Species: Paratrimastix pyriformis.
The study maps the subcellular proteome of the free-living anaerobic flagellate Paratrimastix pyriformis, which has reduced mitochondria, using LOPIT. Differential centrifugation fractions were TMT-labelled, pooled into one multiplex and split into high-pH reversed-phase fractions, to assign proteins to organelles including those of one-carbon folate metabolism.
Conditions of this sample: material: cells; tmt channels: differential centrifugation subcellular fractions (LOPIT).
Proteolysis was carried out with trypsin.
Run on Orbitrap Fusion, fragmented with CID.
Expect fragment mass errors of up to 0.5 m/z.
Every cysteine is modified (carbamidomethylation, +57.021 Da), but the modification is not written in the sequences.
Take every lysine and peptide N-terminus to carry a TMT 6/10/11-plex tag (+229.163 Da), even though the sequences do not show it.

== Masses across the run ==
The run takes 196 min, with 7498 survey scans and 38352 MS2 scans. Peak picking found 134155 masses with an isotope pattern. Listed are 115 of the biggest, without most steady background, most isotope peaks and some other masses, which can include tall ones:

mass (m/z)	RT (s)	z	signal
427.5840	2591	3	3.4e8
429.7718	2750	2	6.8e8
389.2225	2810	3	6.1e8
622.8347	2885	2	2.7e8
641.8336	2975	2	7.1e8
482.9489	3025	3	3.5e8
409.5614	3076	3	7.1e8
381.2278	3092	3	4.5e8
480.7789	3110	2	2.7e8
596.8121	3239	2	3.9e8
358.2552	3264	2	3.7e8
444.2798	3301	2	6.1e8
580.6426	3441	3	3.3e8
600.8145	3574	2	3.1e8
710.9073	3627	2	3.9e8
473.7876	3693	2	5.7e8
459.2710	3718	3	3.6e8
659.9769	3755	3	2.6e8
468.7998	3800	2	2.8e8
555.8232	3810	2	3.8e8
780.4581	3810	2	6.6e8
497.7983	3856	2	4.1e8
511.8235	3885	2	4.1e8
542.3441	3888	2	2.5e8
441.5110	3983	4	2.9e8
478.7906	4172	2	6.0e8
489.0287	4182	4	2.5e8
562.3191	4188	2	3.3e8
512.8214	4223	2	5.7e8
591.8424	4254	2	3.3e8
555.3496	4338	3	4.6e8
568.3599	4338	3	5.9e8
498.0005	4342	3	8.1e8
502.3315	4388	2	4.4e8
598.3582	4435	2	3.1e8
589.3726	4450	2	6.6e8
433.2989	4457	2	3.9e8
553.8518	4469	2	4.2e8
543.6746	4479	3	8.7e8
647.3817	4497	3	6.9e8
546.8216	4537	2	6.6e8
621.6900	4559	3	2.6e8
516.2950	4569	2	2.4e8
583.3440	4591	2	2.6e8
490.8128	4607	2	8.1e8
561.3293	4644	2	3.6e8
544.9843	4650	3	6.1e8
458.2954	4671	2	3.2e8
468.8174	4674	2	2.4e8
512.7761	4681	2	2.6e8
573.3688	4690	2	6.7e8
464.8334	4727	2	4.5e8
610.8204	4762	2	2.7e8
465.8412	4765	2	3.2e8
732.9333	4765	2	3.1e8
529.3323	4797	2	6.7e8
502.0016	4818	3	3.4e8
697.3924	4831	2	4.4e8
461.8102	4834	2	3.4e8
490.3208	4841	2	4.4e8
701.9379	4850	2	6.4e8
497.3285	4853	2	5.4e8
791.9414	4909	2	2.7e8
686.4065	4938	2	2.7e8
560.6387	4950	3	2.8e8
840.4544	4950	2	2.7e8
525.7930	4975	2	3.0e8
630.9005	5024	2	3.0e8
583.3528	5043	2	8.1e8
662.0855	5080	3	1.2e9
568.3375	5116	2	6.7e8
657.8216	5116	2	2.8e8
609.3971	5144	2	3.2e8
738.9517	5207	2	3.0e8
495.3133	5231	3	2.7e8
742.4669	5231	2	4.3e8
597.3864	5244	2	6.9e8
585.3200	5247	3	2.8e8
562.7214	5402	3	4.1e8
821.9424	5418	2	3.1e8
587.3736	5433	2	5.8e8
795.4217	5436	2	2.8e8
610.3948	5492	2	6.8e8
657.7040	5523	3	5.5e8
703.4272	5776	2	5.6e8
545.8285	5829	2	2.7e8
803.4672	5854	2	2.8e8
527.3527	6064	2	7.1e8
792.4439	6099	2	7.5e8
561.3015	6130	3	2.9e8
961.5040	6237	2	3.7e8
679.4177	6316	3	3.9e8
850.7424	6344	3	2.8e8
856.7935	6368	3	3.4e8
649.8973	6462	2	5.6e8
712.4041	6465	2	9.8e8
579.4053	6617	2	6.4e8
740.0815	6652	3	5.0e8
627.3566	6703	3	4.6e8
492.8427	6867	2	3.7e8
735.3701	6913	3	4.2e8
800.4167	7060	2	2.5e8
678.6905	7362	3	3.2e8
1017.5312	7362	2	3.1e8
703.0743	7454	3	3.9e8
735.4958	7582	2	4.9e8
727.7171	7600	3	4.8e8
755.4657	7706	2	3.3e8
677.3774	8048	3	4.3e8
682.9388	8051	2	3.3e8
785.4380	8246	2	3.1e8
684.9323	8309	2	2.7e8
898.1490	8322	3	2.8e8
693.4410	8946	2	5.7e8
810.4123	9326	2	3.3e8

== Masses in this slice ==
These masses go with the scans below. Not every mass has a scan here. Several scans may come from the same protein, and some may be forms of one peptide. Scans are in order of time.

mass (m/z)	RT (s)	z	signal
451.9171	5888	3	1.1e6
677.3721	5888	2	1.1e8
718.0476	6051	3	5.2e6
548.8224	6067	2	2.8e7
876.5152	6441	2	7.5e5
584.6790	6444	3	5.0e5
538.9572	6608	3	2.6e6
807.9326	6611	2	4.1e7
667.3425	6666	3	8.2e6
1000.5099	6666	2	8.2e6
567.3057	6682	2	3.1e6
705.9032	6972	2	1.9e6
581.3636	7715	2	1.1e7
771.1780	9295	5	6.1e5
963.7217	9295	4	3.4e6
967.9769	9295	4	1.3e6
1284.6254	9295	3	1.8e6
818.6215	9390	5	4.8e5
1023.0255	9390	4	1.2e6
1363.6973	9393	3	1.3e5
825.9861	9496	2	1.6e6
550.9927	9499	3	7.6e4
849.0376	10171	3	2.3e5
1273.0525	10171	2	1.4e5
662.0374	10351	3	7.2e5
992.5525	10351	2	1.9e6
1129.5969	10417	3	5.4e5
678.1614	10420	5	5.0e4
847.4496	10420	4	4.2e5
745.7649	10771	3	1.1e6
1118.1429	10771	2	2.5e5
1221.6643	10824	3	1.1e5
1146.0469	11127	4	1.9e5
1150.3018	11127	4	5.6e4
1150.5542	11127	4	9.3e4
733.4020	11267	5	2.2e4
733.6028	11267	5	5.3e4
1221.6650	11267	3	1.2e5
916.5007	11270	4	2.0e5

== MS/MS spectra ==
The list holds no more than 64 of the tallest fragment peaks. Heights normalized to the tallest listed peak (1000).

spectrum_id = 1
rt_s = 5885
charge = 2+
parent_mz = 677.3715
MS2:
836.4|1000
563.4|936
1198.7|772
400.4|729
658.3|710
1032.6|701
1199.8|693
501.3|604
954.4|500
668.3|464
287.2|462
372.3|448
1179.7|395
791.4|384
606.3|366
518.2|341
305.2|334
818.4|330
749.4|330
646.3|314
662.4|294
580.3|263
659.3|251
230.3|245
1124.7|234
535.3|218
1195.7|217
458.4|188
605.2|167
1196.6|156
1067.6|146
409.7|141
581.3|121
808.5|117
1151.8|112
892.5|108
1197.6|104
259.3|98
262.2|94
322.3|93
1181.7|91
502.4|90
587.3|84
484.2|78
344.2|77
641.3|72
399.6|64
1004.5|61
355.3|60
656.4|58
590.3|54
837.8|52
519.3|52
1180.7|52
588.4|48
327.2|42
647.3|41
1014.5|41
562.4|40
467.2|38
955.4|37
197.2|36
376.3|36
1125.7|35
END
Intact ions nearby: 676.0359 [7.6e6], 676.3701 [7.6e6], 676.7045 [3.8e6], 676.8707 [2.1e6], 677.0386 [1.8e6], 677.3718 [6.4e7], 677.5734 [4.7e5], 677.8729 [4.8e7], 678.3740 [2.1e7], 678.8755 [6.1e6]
Ions assigned: 322.3 [y2], 518.2 [y4], 605.2 [y5], 791.4 [y7], 954.4 [y8], 1067.6 [y9], 287.2 [b1], 400.4 [b2], 563.4 [b3], 749.4 [b5], 836.4 [b6], 1032.6 [b8], 1179.7 [b9], 305.2 [y2-NH3], 501.3 [y4-NH3], 587.3 [y5-H2O], 818.4 [b6-H2O], 1014.5 [b8-H2O], 259.3 [a1], 372.3 [a2], 535.3 [a3], 808.5 [a6], 668.3 [parent-H2O++], 502.4 [y4-NH3 13C], 519.3 [y4 13C], 955.4 [y8 13C], 1180.7 [b9 13C]
ID: GLYDASPVFR
Match confidence: 0.99
Could also be: -

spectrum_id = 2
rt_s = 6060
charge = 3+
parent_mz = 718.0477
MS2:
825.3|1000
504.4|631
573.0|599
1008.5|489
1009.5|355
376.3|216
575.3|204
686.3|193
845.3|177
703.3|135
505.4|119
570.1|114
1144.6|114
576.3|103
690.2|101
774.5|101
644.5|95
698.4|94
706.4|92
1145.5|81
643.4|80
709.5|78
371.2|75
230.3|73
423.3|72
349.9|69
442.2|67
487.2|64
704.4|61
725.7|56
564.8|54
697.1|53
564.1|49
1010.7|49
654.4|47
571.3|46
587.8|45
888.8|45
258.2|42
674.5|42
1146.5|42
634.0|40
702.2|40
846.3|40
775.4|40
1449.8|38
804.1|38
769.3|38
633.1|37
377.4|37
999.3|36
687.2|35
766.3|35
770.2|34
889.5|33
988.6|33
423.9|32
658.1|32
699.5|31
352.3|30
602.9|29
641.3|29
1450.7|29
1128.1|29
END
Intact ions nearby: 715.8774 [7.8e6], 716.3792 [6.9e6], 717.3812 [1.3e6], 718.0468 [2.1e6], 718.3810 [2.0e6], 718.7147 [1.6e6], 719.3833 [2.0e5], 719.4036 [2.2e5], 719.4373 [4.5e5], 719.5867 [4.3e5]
Ions assigned: 376.3 [y1], 504.4 [y2], 575.3 [y3], 703.3 [y4], 352.3 [y4++], 774.5 [y5], 1144.6 [y8], 573.0 [y8++], 654.4 [y9++], 570.1 [b3], 698.4 [b4], 845.3 [b5], 1008.5 [b6], 690.2 [b9++], 1449.8 [b10], 825.3 [b12++], 487.2 [y2-NH3], 686.3 [y4-NH3], 377.4 [y1 13C], 505.4 [y2 13C], 571.3 [b3 13C], 576.3 [y3 13C], 687.2 [y4-NH3 13C], 699.5 [b4 13C], 704.4 [y4 13C], 775.4 [y5 13C], 846.3 [b5 13C], 1009.5 [b6 13C], 1145.5 [y8 13C], 1450.7 [b10 13C]
ID: EPNQFYPCLAQAQK
Match confidence: 0.99
Could also be: -

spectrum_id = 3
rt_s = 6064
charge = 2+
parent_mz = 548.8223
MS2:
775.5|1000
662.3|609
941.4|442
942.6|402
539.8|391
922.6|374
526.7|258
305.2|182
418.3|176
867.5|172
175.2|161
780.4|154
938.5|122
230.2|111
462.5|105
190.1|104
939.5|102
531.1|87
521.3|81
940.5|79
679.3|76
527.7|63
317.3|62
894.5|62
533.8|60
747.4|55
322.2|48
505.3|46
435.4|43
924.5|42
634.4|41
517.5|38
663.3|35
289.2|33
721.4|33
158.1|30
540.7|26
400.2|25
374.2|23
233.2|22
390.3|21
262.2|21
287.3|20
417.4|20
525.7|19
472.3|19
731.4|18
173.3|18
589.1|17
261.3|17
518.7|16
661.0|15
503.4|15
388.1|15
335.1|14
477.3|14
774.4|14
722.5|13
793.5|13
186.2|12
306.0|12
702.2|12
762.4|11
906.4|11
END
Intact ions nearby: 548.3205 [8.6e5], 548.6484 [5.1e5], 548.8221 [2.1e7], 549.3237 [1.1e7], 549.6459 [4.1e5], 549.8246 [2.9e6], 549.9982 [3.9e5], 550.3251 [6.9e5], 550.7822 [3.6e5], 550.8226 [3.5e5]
Ions assigned: 175.2 [y1], 322.2 [y2], 435.4 [y3], 780.4 [y6], 317.3 [b1], 418.3 [b2], 662.3 [b4], 775.5 [b5], 922.6 [b6], 158.1 [y1-NH3], 305.2 [y2-NH3], 400.2 [b2-H2O], 289.2 [a1], 390.3 [a2], 521.3 [a3], 634.4 [a4], 894.5 [a6], 539.8 [parent-H2O++], 663.3 [b4 13C]
ID: STMLLFR
Match confidence: 0.95
Could also be: -

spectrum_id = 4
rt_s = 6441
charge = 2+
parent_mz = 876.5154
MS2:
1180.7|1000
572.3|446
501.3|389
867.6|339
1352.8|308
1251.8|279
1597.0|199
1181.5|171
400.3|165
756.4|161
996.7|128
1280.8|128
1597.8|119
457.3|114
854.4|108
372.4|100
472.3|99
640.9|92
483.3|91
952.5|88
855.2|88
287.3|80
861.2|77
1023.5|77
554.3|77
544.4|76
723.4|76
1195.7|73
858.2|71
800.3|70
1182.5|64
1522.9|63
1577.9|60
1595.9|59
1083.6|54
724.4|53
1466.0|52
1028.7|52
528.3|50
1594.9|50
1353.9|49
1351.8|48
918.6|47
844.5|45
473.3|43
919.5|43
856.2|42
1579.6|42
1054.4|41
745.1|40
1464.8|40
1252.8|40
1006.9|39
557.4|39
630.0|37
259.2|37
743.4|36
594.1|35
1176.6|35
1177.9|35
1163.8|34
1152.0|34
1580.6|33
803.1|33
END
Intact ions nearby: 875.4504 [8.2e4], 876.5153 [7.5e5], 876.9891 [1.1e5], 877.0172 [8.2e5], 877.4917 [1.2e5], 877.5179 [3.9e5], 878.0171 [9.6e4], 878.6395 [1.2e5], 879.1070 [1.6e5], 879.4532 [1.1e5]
Ions assigned: 472.3 [y4], 800.3 [y7], 996.7 [y9], 1083.6 [y10], 1180.7 [y11], 1251.8 [y12], 1352.8 [y13], 1466.0 [y14], 287.3 [b1], 400.3 [b2], 501.3 [b3], 572.3 [b4], 756.4 [b6], 952.5 [b8], 1023.5 [b9], 1280.8 [b11], 1351.8 [b12], 1464.8 [b13], 1577.9 [b14], 483.3 [b3-H2O], 554.3 [b4-H2O], 259.2 [a1], 372.4 [a2], 544.4 [a4], 867.6 [parent-H2O++], 1181.5 [y11 13C], 1353.9 [y13 13C]
ID: GLTAPSPVAQEALLR
Match confidence: 0.99
Could also be: -

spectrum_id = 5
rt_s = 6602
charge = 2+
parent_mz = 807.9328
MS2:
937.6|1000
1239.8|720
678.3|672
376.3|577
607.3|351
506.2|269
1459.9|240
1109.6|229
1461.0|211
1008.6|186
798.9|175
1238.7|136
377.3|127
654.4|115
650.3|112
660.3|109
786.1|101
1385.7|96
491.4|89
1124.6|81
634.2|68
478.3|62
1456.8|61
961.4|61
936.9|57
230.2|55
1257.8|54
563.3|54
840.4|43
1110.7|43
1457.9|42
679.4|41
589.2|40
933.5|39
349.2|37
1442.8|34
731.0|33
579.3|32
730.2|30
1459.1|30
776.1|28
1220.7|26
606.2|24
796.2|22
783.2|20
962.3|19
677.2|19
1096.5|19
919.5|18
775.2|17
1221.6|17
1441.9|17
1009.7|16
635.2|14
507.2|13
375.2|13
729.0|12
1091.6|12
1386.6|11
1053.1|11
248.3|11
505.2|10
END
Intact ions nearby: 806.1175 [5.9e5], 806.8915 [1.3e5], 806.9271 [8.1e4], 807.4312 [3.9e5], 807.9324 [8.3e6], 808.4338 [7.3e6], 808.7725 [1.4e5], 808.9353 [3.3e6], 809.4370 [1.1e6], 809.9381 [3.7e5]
Ions assigned: 376.3 [y1], 491.4 [y2], 654.4 [y3], 840.4 [y4], 937.6 [y5], 1008.6 [y6], 1109.6 [y7], 1238.7 [y8], 377.3 [b1], 506.2 [b2], 607.3 [b3], 678.3 [b4], 961.4 [b6], 1124.6 [b7], 919.5 [y5-H2O], 1091.6 [y7-H2O], 1220.7 [y8-H2O], 589.2 [b3-H2O], 660.3 [b4-H2O], 349.2 [a1], 478.3 [a2], 579.3 [a3], 650.3 [a4], 933.5 [a6], 798.9 [parent-H2O++], 507.2 [b2 13C], 679.4 [b4 13C], 962.3 [b6 13C], 1009.7 [y6 13C], 1110.7 [y7 13C]
ID: FETAPWYDK
Match confidence: 0.99
Could also be: -

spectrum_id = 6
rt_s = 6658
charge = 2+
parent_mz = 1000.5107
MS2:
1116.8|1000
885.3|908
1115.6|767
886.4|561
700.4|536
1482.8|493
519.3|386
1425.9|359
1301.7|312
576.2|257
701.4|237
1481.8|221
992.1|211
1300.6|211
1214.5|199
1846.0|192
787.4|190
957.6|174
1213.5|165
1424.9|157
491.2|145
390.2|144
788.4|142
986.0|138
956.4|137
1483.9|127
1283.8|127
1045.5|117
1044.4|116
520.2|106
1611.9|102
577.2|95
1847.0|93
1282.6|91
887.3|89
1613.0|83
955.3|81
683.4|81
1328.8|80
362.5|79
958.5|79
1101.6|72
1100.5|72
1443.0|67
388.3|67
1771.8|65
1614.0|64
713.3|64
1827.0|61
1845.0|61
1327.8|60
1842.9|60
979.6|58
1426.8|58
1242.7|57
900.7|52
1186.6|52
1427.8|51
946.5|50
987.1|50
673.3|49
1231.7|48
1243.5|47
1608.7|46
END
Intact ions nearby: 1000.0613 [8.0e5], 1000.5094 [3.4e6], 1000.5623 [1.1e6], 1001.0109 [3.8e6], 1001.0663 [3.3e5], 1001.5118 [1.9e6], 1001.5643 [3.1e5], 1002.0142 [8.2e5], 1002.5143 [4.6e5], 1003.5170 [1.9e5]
Ions assigned: 700.4 [y6], 787.4 [y7], 900.7 [y8], 957.6 [y9], 1115.6 [y11], 1327.8 [y13], 1424.9 [y14], 1481.8 [y15], 390.2 [b1], 519.3 [b2], 576.2 [b3], 673.3 [b4], 885.3 [b6], 956.4 [b7], 1100.5 [b9], 1213.5 [b10], 1300.6 [b11], 683.4 [y6-NH3], 1282.6 [b11-H2O], 491.2 [a2], 520.2 [b2 13C], 577.2 [b3 13C], 701.4 [y6 13C], 886.4 [b6 13C], 958.5 [y9 13C]
ID: CEGPPDASGISPPLAFR
Match confidence: 0.99
Could also be: -

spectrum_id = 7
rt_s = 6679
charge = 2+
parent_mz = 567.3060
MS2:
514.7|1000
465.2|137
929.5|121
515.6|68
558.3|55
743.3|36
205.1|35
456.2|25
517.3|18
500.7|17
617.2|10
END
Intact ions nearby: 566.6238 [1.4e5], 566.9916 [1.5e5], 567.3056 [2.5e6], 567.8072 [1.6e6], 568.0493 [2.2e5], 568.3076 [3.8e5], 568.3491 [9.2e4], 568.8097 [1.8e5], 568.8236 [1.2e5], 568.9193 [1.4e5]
Ions assigned: 205.1 [y2], 617.2 [y5], 517.3 [b3], 743.3 [b5], 929.5 [b6], 558.3 [parent-H2O++]
ID: SISPEWVS
Match confidence: 0.90
Could also be: -

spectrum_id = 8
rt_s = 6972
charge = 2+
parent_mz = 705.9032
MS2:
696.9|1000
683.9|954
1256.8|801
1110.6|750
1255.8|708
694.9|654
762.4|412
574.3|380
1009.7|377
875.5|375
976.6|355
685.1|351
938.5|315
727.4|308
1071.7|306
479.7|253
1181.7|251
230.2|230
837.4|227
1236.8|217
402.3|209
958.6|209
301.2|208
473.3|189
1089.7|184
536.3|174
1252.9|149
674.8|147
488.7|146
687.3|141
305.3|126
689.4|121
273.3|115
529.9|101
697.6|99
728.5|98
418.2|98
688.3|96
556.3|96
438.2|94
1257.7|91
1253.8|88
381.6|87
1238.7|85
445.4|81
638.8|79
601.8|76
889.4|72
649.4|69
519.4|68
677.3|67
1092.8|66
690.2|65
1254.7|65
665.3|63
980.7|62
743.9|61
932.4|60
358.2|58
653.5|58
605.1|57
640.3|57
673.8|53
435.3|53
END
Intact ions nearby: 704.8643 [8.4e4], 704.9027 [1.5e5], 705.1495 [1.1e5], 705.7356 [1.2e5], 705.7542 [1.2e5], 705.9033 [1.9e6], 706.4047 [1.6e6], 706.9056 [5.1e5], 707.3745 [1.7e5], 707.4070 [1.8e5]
Ions assigned: 435.3 [y3], 536.3 [y4], 649.4 [y5], 837.4 [y7], 938.5 [y8], 1009.7 [y9], 1110.6 [y10], 301.2 [b1], 402.3 [b2], 473.3 [b3], 574.3 [b4], 762.4 [b6], 875.5 [b7], 976.6 [b8], 1089.7 [b9], 1236.8 [b10], 418.2 [y3-NH3], 519.4 [y4-NH3], 689.4 [y6-NH3], 687.3 [b5-H2O], 958.6 [b8-H2O], 1071.7 [b9-H2O], 273.3 [a1], 445.4 [a3], 556.3 [b4-H2O or y10++], 696.9 [parent-H2O++]
ID: ATATMGLTLFR
Match confidence: 0.99
Could also be: -

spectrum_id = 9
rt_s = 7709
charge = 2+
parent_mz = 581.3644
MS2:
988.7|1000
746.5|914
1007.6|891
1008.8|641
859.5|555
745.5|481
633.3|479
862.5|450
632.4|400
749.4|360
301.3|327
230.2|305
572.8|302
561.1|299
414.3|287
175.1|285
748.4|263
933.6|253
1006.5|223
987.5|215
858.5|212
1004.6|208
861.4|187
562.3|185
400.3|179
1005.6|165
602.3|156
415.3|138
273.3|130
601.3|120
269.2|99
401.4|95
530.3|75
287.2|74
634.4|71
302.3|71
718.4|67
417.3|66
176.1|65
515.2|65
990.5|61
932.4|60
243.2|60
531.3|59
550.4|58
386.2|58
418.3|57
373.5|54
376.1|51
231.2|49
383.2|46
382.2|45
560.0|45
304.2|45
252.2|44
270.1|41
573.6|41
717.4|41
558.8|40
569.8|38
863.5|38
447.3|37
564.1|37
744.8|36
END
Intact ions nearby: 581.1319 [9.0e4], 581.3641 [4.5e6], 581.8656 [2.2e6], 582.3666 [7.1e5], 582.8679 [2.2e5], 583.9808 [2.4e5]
Ions assigned: 175.1 [y1], 304.2 [y2], 417.3 [y3], 530.3 [y4], 601.3 [y5], 748.4 [y6], 861.4 [y7], 414.3 [b2], 632.4 [b4], 745.5 [b5], 858.5 [b6], 987.5 [b7], 287.2 [y2-NH3], 273.3 [a1], 386.2 [a2], 301.3 [y5++ or b1]
ID: ALFAILER
Match confidence: 0.99
Could also be: -

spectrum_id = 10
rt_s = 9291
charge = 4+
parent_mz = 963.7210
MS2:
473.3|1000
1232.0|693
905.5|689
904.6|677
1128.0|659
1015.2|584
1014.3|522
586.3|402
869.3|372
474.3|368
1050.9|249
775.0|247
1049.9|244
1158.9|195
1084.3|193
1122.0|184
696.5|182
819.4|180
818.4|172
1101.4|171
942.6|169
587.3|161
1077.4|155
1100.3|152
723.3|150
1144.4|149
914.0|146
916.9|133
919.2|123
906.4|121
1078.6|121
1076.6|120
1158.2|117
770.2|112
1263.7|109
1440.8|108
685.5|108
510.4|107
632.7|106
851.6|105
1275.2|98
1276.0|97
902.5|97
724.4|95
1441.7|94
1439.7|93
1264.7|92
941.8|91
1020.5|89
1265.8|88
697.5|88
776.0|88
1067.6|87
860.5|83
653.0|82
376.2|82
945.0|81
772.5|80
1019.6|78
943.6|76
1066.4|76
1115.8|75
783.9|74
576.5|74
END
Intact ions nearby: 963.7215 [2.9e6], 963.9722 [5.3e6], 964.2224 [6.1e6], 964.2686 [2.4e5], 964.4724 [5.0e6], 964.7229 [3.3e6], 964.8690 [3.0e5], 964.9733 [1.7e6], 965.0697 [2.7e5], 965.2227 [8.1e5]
Ions assigned: 376.2 [y1], 473.3 [y2], 586.3 [y3], 685.5 [y4], 772.5 [y5], 653.0 [y10++], 696.5 [y11++], 851.6 [y13++], 1014.3 [y16++], 1049.9 [y17++], 1100.3 [y18++], 723.3 [b4], 1263.7 [b9], 783.9 [b12++], 942.6 [y7-H2O], 904.6 [b15-H2O++], 474.3 [y2 13C], 587.3 [y3 13C], 1264.7 [b9 13C]
ID: FCADPQAMIDSTSTADPIYFSPSCSTSVLPK
Match confidence: 0.99
Could also be: -

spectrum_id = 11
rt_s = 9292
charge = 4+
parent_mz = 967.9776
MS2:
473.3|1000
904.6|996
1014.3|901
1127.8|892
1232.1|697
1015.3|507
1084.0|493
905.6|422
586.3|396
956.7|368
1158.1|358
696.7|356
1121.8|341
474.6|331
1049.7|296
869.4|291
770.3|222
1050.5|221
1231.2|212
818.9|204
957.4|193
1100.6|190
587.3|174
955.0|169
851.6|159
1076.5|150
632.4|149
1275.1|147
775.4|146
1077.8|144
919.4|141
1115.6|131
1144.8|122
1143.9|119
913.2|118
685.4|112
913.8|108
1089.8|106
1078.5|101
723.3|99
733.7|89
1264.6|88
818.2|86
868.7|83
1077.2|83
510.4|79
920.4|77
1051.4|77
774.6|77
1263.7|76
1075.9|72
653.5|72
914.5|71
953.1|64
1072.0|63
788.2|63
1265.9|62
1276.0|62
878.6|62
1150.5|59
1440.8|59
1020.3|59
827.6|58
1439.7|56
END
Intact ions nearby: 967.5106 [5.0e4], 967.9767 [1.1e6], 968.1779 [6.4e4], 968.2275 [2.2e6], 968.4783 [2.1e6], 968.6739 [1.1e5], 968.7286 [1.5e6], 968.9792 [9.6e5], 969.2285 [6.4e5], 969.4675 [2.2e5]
Ions assigned: 473.3 [y2], 586.3 [y3], 685.4 [y4], 696.7 [y11++], 851.6 [y13++], 956.7 [y15++], 1014.3 [y16++], 1049.7 [y17++], 1143.9 [y19++], 723.3 [b4], 1084.0 [b18++], 587.3 [y3 13C]
ID: FCADPQAM(+15.99)IDSTSTADPIYFSPSCSTSVLPK isolated at M+1
Match confidence: 0.80
Could also be: another sequence or form (0.20)

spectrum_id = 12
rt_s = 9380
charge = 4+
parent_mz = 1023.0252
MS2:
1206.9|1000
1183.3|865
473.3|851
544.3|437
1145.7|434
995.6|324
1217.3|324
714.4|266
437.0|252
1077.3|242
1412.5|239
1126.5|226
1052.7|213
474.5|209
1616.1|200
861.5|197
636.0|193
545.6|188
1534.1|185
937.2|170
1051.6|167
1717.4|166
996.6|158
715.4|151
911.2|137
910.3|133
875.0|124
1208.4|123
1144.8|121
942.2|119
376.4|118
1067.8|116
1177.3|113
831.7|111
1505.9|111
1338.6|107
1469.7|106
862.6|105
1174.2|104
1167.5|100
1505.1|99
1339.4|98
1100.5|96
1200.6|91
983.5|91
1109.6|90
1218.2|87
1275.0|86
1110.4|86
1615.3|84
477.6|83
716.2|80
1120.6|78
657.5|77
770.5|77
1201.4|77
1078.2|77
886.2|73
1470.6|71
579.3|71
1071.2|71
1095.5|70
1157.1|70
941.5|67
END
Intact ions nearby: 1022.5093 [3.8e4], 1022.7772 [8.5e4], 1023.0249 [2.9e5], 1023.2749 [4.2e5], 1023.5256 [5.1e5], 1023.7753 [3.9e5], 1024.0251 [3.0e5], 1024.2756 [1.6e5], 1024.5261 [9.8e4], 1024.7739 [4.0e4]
Ions assigned: 376.4 [y1], 473.3 [y2], 544.3 [y3], 657.5 [y4], 714.4 [y5], 861.5 [y6], 437.0 [b4++], 579.3 [b7++], 636.0 [b8++], 716.2 [b9++], 831.7 [b11++], 875.0 [b12++], 910.3 [b13++], 995.6 [b15++], 1109.6 [b17++], 1167.5 [b18++], 1338.6 [b21++], 1469.7 [b23++], 1505.1 [b24++], 1126.5 [y19-H2O++], 1100.5 [b17-H2O++], 941.5 [a5], 474.5 [y2 13C], 715.4 [y5 13C], 862.6 [y6 13C]
ID: EVGKPGMICCASAGLLDDVDQFDAGYFGIAPK
Match confidence: 0.99
Could also be: -

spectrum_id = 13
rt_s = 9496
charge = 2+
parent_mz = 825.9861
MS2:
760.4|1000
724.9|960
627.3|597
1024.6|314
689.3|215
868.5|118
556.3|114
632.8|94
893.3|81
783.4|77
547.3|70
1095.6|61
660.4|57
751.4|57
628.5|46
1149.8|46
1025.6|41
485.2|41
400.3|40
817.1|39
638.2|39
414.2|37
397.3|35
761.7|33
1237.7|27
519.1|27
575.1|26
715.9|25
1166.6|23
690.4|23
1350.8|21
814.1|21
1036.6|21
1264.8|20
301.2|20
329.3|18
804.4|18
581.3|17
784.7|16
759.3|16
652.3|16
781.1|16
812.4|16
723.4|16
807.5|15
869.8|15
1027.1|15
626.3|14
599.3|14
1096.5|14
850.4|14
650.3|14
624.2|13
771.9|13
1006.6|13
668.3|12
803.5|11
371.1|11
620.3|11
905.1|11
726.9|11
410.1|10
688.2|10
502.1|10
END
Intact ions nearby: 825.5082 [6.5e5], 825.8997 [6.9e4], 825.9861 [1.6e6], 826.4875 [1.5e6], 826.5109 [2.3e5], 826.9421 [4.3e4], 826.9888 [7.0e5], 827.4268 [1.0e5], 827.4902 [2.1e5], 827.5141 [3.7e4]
Ions assigned: 783.4 [y8], 1024.6 [y11], 1095.6 [y12], 1166.6 [y13], 1237.7 [y14], 1350.8 [y15], 414.2 [b2], 556.3 [b4], 627.3 [b5], 868.5 [b8], 1036.6 [b10], 1149.8 [b11], 1264.8 [b12], 817.1 [parent-H2O++], 1025.6 [y11 13C], 1096.5 [y12 13C]
ID: ALAAAPGSPALDLAAL
Match confidence: 0.99
Could also be: -

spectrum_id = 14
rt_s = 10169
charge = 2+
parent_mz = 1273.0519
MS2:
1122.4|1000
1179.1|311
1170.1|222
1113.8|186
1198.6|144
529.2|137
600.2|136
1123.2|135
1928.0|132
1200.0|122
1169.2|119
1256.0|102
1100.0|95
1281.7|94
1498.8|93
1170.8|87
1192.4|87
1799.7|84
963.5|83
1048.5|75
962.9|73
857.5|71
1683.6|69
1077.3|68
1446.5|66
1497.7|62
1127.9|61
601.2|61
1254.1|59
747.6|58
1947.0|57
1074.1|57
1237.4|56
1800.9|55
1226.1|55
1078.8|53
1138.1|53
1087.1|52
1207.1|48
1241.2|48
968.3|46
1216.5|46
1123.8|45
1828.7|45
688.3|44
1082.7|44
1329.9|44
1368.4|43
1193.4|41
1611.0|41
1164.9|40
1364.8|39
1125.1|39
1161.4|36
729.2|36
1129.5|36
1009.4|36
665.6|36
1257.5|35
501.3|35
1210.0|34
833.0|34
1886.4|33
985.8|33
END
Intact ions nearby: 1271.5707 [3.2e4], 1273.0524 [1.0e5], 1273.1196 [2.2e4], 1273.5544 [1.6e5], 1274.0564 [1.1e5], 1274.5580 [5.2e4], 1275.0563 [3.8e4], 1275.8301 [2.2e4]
Ions assigned: 1048.5 [y10], 529.2 [b2], 600.2 [b3], 1077.3 [b7], 1281.7 [b9], 1368.4 [b10], 1497.7 [b11], 1683.6 [b12], 729.2 [y8-H2O], 501.3 [a2]
ID: WIASCDDGFSEWDGAMNAIGN
Match confidence: 0.90
Could also be: -

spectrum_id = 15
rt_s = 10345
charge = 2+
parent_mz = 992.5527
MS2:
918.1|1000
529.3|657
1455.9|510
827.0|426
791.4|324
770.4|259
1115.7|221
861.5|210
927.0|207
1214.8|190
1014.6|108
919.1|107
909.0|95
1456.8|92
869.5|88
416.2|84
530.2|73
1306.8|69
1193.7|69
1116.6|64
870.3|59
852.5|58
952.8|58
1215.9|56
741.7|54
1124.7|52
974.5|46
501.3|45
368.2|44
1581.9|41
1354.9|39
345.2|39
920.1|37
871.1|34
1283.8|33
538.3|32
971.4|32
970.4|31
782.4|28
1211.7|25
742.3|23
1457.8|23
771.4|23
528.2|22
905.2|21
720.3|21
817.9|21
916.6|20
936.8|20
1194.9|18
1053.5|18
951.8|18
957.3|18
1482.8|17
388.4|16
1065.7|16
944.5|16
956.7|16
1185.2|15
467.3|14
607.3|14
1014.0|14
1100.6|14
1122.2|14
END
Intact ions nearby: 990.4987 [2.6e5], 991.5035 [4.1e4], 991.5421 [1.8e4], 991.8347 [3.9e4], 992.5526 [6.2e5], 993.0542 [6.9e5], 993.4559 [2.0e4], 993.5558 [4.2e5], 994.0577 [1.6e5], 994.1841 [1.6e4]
Ions assigned: 869.5 [y9], 1214.8 [y12], 1455.9 [y15], 345.2 [b1], 416.2 [b2], 529.3 [b3], 770.4 [b6], 1014.6 [b8], 1115.7 [b9], 1354.9 [b12], 1482.8 [b13], 1581.9 [b14], 852.5 [y9-NH3], 501.3 [a3], 530.2 [b3 13C], 771.4 [b6 13C], 870.3 [y9 13C], 1116.6 [b9 13C], 1215.9 [y12 13C], 1456.8 [y15 13C]
ID: DALPGSPFTPAAQVASIL
Match confidence: 0.99
Could also be: -

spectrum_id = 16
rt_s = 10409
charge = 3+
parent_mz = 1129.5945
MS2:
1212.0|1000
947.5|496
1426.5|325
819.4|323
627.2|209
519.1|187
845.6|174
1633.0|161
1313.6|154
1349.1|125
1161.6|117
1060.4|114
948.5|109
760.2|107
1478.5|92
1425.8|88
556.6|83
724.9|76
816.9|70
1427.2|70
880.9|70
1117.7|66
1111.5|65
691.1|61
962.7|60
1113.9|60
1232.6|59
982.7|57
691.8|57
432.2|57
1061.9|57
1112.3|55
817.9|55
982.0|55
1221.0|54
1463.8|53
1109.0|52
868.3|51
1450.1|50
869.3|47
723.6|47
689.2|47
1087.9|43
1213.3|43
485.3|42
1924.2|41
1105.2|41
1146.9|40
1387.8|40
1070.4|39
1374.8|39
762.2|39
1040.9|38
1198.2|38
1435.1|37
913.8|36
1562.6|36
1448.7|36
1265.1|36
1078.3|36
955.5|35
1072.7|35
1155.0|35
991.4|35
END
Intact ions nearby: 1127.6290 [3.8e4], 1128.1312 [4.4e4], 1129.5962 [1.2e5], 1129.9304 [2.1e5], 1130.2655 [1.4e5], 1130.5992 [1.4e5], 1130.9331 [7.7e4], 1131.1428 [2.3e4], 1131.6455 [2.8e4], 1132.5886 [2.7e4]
Against scan 13, this peptide measures about 1735.80 Da heavier. Recurring here: scan 13's b4, b5 and b8.
Ions assigned: 432.2 [y3], 519.1 [y4], 691.1 [y6], 819.4 [y8], 947.5 [y9], 1060.4 [y10], 1161.6 [y11], 1232.6 [y12], 1463.8 [y14], 1061.9 [y21++], 485.3 [b3], 556.6 [b4], 627.2 [b5], 868.3 [b8], 1448.7 [b14], 1633.0 [b16], 816.9 [b16++], 845.6 [b17++], 1924.2 [b19], 962.7 [b19++], 1078.3 [b21++], 1313.6 [b26++], 1349.1 [b27++], 1425.8 [b29-H2O++], 1212.0 [y24++ or b24-H2O++], 1478.5 [b30++ or y31-H2O++], 948.5 [y9 13C]
ID: ALAAAPGSPALDLAALGAYCAATIQGATASWAR
Match confidence: 0.99
Could also be: -

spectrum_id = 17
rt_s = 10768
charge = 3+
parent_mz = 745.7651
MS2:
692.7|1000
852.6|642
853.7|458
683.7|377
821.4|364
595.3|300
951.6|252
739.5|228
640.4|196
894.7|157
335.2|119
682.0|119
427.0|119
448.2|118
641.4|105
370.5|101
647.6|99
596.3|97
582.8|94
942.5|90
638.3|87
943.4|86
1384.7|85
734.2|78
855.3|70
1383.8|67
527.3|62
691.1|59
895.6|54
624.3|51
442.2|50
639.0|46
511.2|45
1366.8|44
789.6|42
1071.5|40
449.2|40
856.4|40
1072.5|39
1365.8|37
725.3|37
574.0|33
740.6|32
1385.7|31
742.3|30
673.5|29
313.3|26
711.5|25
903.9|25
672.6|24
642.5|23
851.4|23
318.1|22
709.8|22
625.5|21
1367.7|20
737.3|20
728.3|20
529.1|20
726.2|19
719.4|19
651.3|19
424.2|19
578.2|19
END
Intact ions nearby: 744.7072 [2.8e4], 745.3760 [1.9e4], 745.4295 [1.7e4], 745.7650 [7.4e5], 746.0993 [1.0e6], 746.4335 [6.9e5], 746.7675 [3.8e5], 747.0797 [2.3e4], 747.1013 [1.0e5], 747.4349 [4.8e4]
Ions assigned: 335.2 [y2], 448.2 [y3], 595.3 [y4], 742.3 [y5], 942.5 [y7], 1071.5 [y8], 1383.8 [y11], 692.7 [y11++], 527.3 [b3], 640.4 [b4], 739.5 [b5], 370.5 [b5++], 852.6 [b6], 427.0 [b6++], 582.8 [b9++], 647.6 [b10++], 691.1 [b11++], 821.4 [b13++], 894.7 [b14++], 951.6 [b15++], 318.1 [y2-NH3], 725.3 [y5-NH3], 789.6 [y13-H2O++], 574.0 [b9-H2O++], 638.3 [b10-H2O++], 682.0 [b11-H2O++], 711.5 [a5], 449.2 [y3 13C], 596.3 [y4 13C], 641.4 [b4 13C], 726.2 [y5-NH3 13C], 740.6 [b5 13C]
ID: IALIVLPNTESLFFICR
Match confidence: 0.99
Could also be: -

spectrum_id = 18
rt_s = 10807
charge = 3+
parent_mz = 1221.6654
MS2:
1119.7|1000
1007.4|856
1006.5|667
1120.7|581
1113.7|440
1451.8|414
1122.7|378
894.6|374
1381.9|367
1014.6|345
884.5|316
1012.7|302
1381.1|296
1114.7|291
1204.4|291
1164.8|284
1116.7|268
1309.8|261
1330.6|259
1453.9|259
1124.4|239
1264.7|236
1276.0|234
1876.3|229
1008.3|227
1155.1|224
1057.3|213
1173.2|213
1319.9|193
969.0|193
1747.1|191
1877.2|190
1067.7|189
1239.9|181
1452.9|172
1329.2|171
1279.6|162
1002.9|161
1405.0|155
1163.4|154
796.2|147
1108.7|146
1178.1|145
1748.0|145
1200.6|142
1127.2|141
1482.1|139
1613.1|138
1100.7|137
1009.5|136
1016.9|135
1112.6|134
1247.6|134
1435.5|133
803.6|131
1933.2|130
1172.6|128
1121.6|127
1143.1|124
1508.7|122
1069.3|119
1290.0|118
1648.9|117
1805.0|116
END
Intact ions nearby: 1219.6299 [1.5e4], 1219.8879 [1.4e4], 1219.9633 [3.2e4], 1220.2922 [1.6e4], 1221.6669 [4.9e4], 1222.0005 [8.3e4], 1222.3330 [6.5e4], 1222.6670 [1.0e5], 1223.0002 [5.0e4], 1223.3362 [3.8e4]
Ions assigned: 796.2 [y6], 1006.5 [y8], 1119.7 [y9], 1319.9 [y11], 894.6 [y16++], 1276.0 [y24++], 884.5 [b6], 1012.7 [b8], 1113.7 [b9], 1309.8 [b11], 1451.8 [b13], 1747.1 [b16], 1876.3 [b17], 1933.2 [b18], 1172.6 [b22++], 1329.2 [b25++], 1482.1 [b28-H2O++], 1114.7 [b9 13C], 1120.7 [y9 13C], 1452.9 [b13 13C], 1748.0 [b16 13C], 1877.2 [b17 13C]
ID: VMTPILGATPVAAPVVEGPNAETVLPLLTEM(+15.99)MR
Match confidence: 0.45
Could also be: VMTPILGATPVAAPVVEGPNAETVLPLLTEMM(+15.99)R (0.40)
The doubt is over which residue is modified.

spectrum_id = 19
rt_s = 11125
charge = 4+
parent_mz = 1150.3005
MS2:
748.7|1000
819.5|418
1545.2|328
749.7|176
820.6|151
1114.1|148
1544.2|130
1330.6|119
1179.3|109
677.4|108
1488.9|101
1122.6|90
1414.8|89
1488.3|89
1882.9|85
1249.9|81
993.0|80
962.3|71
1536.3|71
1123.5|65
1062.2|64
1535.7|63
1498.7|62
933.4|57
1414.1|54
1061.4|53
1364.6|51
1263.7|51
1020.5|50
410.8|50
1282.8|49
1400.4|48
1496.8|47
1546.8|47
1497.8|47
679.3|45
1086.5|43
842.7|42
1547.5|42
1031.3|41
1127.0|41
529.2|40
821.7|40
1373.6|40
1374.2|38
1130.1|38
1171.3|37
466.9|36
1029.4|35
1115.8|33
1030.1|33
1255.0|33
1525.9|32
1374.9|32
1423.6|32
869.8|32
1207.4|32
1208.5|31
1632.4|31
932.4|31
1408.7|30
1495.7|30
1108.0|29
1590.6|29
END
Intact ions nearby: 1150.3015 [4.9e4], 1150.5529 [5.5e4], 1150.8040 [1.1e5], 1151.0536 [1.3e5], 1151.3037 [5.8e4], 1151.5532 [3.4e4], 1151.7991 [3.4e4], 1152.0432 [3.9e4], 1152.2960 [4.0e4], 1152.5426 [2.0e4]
Ions assigned: 819.5 [y5], 932.4 [y6], 466.9 [y6++], 748.7 [y12++], 1400.4 [y25++], 529.2 [b2], 1263.7 [b9-H2O], 1255.0 [b21-H2O++], 820.6 [y5 13C]
ID: WIASCDDGFSEWDGAMNAIGNM(+15.99)SVELPPGALQLPGCEK isolated at M+1
Match confidence: 0.45
Could also be: WIASCDDGFSEWDGAM(+15.99)NAIGNMSVELPPGALQLPGCEK isolated at M+1 (0.05); another sequence or form (0.50)
The doubt is over which residue is modified.

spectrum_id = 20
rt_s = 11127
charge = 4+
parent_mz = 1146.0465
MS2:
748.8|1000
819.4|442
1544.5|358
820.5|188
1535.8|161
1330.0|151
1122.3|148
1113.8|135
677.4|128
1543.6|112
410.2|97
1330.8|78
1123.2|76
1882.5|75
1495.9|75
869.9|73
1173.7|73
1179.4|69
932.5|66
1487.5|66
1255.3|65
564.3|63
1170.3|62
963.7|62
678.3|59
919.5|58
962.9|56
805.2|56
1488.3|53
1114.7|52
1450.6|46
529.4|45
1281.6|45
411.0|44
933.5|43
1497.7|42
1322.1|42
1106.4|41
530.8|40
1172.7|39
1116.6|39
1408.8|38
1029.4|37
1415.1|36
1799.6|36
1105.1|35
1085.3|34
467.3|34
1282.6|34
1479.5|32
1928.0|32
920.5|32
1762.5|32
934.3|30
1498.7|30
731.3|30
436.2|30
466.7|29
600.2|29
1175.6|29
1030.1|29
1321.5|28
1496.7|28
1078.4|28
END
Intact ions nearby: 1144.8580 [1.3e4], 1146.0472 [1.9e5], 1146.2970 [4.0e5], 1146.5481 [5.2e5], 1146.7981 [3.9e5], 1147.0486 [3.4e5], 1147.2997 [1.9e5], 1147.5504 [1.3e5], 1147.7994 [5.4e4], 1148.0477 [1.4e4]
Relative to scan 14, this peptide measures about 2036.07 Da heavier. The peaks in common include scan 14's b2, b9 and b11.
Ions assigned: 819.4 [y5], 410.2 [y5++], 932.5 [y6], 1173.7 [y8], 1495.9 [y12], 748.8 [y12++], 1085.3 [y18++], 1113.8 [y19++], 1170.3 [y20++], 529.4 [b2], 1281.6 [b9], 1497.7 [b11], 1122.3 [b18++], 1330.0 [b22++], 1543.6 [b26++], 1116.6 [b8-H2O], 820.5 [y5 13C], 933.5 [y6 13C], 1282.6 [b9 13C], 1498.7 [b11 13C]
ID: WIASCDDGFSEWDGAMNAIGNMSVELPPGALQLPGCEK
Match confidence: 0.90
Could also be: -

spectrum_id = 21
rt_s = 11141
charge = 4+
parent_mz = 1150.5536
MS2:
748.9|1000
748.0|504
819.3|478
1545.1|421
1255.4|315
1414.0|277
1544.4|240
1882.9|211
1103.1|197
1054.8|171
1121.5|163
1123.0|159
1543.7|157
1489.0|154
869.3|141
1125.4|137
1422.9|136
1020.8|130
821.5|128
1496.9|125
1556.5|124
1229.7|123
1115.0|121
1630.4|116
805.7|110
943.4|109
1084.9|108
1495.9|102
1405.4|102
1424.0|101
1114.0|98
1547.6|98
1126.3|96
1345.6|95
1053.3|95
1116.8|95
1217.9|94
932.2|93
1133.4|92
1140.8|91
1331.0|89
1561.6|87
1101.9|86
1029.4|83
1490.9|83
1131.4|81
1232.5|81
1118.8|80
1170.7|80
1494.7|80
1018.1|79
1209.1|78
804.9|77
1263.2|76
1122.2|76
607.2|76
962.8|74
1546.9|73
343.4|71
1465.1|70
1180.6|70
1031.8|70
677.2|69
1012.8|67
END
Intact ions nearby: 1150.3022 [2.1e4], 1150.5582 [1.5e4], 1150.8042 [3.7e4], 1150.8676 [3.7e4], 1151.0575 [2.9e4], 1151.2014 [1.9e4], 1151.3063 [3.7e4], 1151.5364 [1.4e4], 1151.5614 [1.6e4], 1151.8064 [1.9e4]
Ions assigned: 819.3 [y5], 1495.9 [y12], 748.9 [y12++], 804.9 [y13++], 962.8 [y16++], 1121.5 [y19++], 1029.4 [b16++], 1255.4 [b21-H2O++]
ID: WIASCDDGFSEWDGAMNAIGNM(+15.99)SVELPPGALQLPGCEK isolated at M+2
Match confidence: 0.40
Could also be: another sequence or form (0.60)

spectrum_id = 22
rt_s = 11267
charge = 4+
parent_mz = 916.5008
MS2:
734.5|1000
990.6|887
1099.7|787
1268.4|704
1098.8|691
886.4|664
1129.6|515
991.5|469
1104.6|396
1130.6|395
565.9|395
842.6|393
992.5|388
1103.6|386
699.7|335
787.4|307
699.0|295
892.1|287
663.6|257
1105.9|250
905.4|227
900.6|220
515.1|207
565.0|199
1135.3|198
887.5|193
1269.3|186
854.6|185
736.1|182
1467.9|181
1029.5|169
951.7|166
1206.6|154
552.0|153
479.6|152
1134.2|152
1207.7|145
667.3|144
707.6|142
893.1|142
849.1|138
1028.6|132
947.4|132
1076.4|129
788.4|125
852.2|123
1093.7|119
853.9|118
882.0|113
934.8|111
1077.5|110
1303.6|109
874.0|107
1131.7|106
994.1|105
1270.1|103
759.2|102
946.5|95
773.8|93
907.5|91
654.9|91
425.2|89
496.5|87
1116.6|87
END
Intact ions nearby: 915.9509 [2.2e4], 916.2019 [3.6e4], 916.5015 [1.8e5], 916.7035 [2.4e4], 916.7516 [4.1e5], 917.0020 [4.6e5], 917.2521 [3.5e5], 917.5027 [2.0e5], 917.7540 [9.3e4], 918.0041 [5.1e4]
Ions assigned: 667.3 [y5], 990.6 [y8], 1103.6 [y9], 1303.6 [y11], 886.4 [y16++], 1098.8 [y20++], 1134.2 [y21++], 787.4 [b5], 900.6 [b6], 1028.6 [b8], 1129.6 [b9], 1467.9 [b13], 734.5 [b13++], 882.0 [b16++], 946.5 [b17++], 788.4 [b5 13C], 991.5 [y8 13C], 1130.6 [b9 13C]
ID: VM(+15.99)TPILGATPVAAPVVEGPNAETVLPLLTEMMR
Match confidence: 0.90
Could also be: -

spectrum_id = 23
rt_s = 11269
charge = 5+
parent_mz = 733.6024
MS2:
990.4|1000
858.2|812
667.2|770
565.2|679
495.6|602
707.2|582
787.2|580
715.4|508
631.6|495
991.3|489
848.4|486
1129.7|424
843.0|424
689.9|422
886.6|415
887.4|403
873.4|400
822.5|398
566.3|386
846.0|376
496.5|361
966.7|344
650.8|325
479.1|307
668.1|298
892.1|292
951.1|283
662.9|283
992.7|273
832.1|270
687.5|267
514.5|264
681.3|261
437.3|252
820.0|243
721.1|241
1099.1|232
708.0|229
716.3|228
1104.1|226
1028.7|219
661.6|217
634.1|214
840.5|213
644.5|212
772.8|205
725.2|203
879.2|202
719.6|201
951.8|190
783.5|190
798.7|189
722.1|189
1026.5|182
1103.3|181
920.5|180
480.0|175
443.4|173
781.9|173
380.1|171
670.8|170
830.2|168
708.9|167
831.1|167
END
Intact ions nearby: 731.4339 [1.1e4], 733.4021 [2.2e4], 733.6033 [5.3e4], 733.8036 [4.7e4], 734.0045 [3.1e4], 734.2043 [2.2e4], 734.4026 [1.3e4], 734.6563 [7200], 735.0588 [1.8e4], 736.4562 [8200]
Ions assigned: 667.2 [y5], 990.4 [y8], 1103.3 [y9], 886.6 [y16++], 951.1 [y17++], 787.2 [b5], 1028.7 [b8], 1129.7 [b9], 668.1 [y5 13C], 991.3 [y8 13C]
ID: VM(+15.99)TPILGATPVAAPVVEGPNAETVLPLLTEMMR isolated at M+1
Match confidence: 0.90
Could also be: -

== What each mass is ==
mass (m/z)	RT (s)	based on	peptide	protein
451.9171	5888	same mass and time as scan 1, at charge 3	GLYDASPVFR	Narbonolide/10-deoxymethynolide synthase PikA1 (A0ABQ8U9J5)
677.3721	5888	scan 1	GLYDASPVFR	Narbonolide/10-deoxymethynolide synthase PikA1 (A0ABQ8U9J5)
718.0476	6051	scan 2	EPNQFYPCLAQAQK	Narbonolide/10-deoxymethynolide synthase PikA1 (A0ABQ8U9J5)
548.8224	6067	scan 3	STMLLFR	Narbonolide/10-deoxymethynolide synthase PikA1 (A0ABQ8U9J5)
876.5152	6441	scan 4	GLTAPSPVAQEALLR	Narbonolide/10-deoxymethynolide synthase PikA1 (A0ABQ8U9J5)
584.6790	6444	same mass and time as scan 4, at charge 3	GLTAPSPVAQEALLR	Narbonolide/10-deoxymethynolide synthase PikA1 (A0ABQ8U9J5)
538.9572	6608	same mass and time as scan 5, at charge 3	FETAPWYDK	Narbonolide/10-deoxymethynolide synthase PikA1 (A0ABQ8U9J5)
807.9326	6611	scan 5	FETAPWYDK	Narbonolide/10-deoxymethynolide synthase PikA1 (A0ABQ8U9J5)
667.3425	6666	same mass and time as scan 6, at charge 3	CEGPPDASGISPPLAFR	Narbonolide/10-deoxymethynolide synthase PikA1 (A0ABQ8U9J5)
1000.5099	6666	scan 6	CEGPPDASGISPPLAFR	Narbonolide/10-deoxymethynolide synthase PikA1 (A0ABQ8U9J5)
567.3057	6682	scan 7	SISPEWVS	Narbonolide/10-deoxymethynolide synthase PikA1 (A0ABQ8U9J5)
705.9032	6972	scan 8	ATATMGLTLFR	Narbonolide/10-deoxymethynolide synthase PikA1 (A0ABQ8U9J5)
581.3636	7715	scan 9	ALFAILER	Narbonolide/10-deoxymethynolide synthase PikA1 (A0ABQ8U9J5)
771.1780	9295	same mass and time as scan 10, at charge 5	FCADPQAMIDSTSTADPIYFSPSCSTSVLPK	Narbonolide/10-deoxymethynolide synthase PikA1 (A0ABQ8U9J5)
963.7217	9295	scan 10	FCADPQAMIDSTSTADPIYFSPSCSTSVLPK	Narbonolide/10-deoxymethynolide synthase PikA1 (A0ABQ8U9J5)
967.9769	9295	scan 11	FCADPQAM(+15.99)IDSTSTADPIYFSPSCSTSVLPK isolated at M+1 (uncertain)	Narbonolide/10-deoxymethynolide synthase PikA1 (A0ABQ8U9J5), if the peptide is right
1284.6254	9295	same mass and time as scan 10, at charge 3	FCADPQAMIDSTSTADPIYFSPSCSTSVLPK	Narbonolide/10-deoxymethynolide synthase PikA1 (A0ABQ8U9J5)
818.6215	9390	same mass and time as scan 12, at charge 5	EVGKPGMICCASAGLLDDVDQFDAGYFGIAPK	Narbonolide/10-deoxymethynolide synthase PikA1 (A0ABQ8U9J5)
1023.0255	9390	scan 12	EVGKPGMICCASAGLLDDVDQFDAGYFGIAPK	Narbonolide/10-deoxymethynolide synthase PikA1 (A0ABQ8U9J5)
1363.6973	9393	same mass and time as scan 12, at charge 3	EVGKPGMICCASAGLLDDVDQFDAGYFGIAPK	Narbonolide/10-deoxymethynolide synthase PikA1 (A0ABQ8U9J5)
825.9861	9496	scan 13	ALAAAPGSPALDLAAL	Narbonolide/10-deoxymethynolide synthase PikA1 (A0ABQ8U9J5)
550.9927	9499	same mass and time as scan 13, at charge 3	ALAAAPGSPALDLAAL	Narbonolide/10-deoxymethynolide synthase PikA1 (A0ABQ8U9J5)
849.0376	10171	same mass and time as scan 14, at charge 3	WIASCDDGFSEWDGAMNAIGN	Narbonolide/10-deoxymethynolide synthase PikA1 (A0ABQ8U9J5)
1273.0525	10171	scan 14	WIASCDDGFSEWDGAMNAIGN	Narbonolide/10-deoxymethynolide synthase PikA1 (A0ABQ8U9J5)
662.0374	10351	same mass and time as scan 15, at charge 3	DALPGSPFTPAAQVASIL	Narbonolide/10-deoxymethynolide synthase PikA1 (A0ABQ8U9J5)
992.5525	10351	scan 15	DALPGSPFTPAAQVASIL	Narbonolide/10-deoxymethynolide synthase PikA1 (A0ABQ8U9J5)
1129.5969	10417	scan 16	ALAAAPGSPALDLAALGAYCAATIQGATASWAR	Narbonolide/10-deoxymethynolide synthase PikA1 (A0ABQ8U9J5)
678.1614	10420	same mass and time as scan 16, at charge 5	ALAAAPGSPALDLAALGAYCAATIQGATASWAR	Narbonolide/10-deoxymethynolide synthase PikA1 (A0ABQ8U9J5)
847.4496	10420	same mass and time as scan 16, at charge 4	ALAAAPGSPALDLAALGAYCAATIQGATASWAR	Narbonolide/10-deoxymethynolide synthase PikA1 (A0ABQ8U9J5)
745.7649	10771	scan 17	IALIVLPNTESLFFICR	Narbonolide/10-deoxymethynolide synthase PikA1 (A0ABQ8U9J5)
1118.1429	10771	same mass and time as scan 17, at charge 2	IALIVLPNTESLFFICR	Narbonolide/10-deoxymethynolide synthase PikA1 (A0ABQ8U9J5)
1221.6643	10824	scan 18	VMTPILGATPVAAPVVEGPNAETVLPLLTEM(+15.99)MR (site uncertain)	Narbonolide/10-deoxymethynolide synthase PikA1 (A0ABQ8U9J5)
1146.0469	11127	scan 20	WIASCDDGFSEWDGAMNAIGNMSVELPPGALQLPGCEK	Narbonolide/10-deoxymethynolide synthase PikA1 (A0ABQ8U9J5)
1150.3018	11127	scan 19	WIASCDDGFSEWDGAMNAIGNM(+15.99)SVELPPGALQLPGCEK isolated at M+1 (only a guess)	Narbonolide/10-deoxymethynolide synthase PikA1 (A0ABQ8U9J5), if the peptide is right
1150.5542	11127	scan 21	WIASCDDGFSEWDGAMNAIGNM(+15.99)SVELPPGALQLPGCEK isolated at M+2 (only a guess)	Narbonolide/10-deoxymethynolide synthase PikA1 (A0ABQ8U9J5), if the peptide is right
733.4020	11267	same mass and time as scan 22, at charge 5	VM(+15.99)TPILGATPVAAPVVEGPNAETVLPLLTEMMR	Narbonolide/10-deoxymethynolide synthase PikA1 (A0ABQ8U9J5)
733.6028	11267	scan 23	VM(+15.99)TPILGATPVAAPVVEGPNAETVLPLLTEMMR isolated at M+1	Narbonolide/10-deoxymethynolide synthase PikA1 (A0ABQ8U9J5)
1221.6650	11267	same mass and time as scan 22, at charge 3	VM(+15.99)TPILGATPVAAPVVEGPNAETVLPLLTEMMR	Narbonolide/10-deoxymethynolide synthase PikA1 (A0ABQ8U9J5)
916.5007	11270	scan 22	VM(+15.99)TPILGATPVAAPVVEGPNAETVLPLLTEMMR	Narbonolide/10-deoxymethynolide synthase PikA1 (A0ABQ8U9J5)

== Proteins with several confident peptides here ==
- Scans 1, 2, 3, 4, 5, 6, 7, 8, 9, 10, 12, 13, 14, 15, 16, 17, 18, 20, 22 and 23: 18 peptides of Narbonolide/10-deoxymethynolide synthase PikA1 (PAPYR_8948, A0ABQ8U9J5). These scans cover residues 86-102, 130-137, 169-185, 255-272, 280-286, 333-373, 391-421, 435-445, 685-698, 728-765, 785-817, 1039-1079, 1273-1287 and 1546-1555 of its 17079 residues. Scans 11, 19 and 21 may belong here too.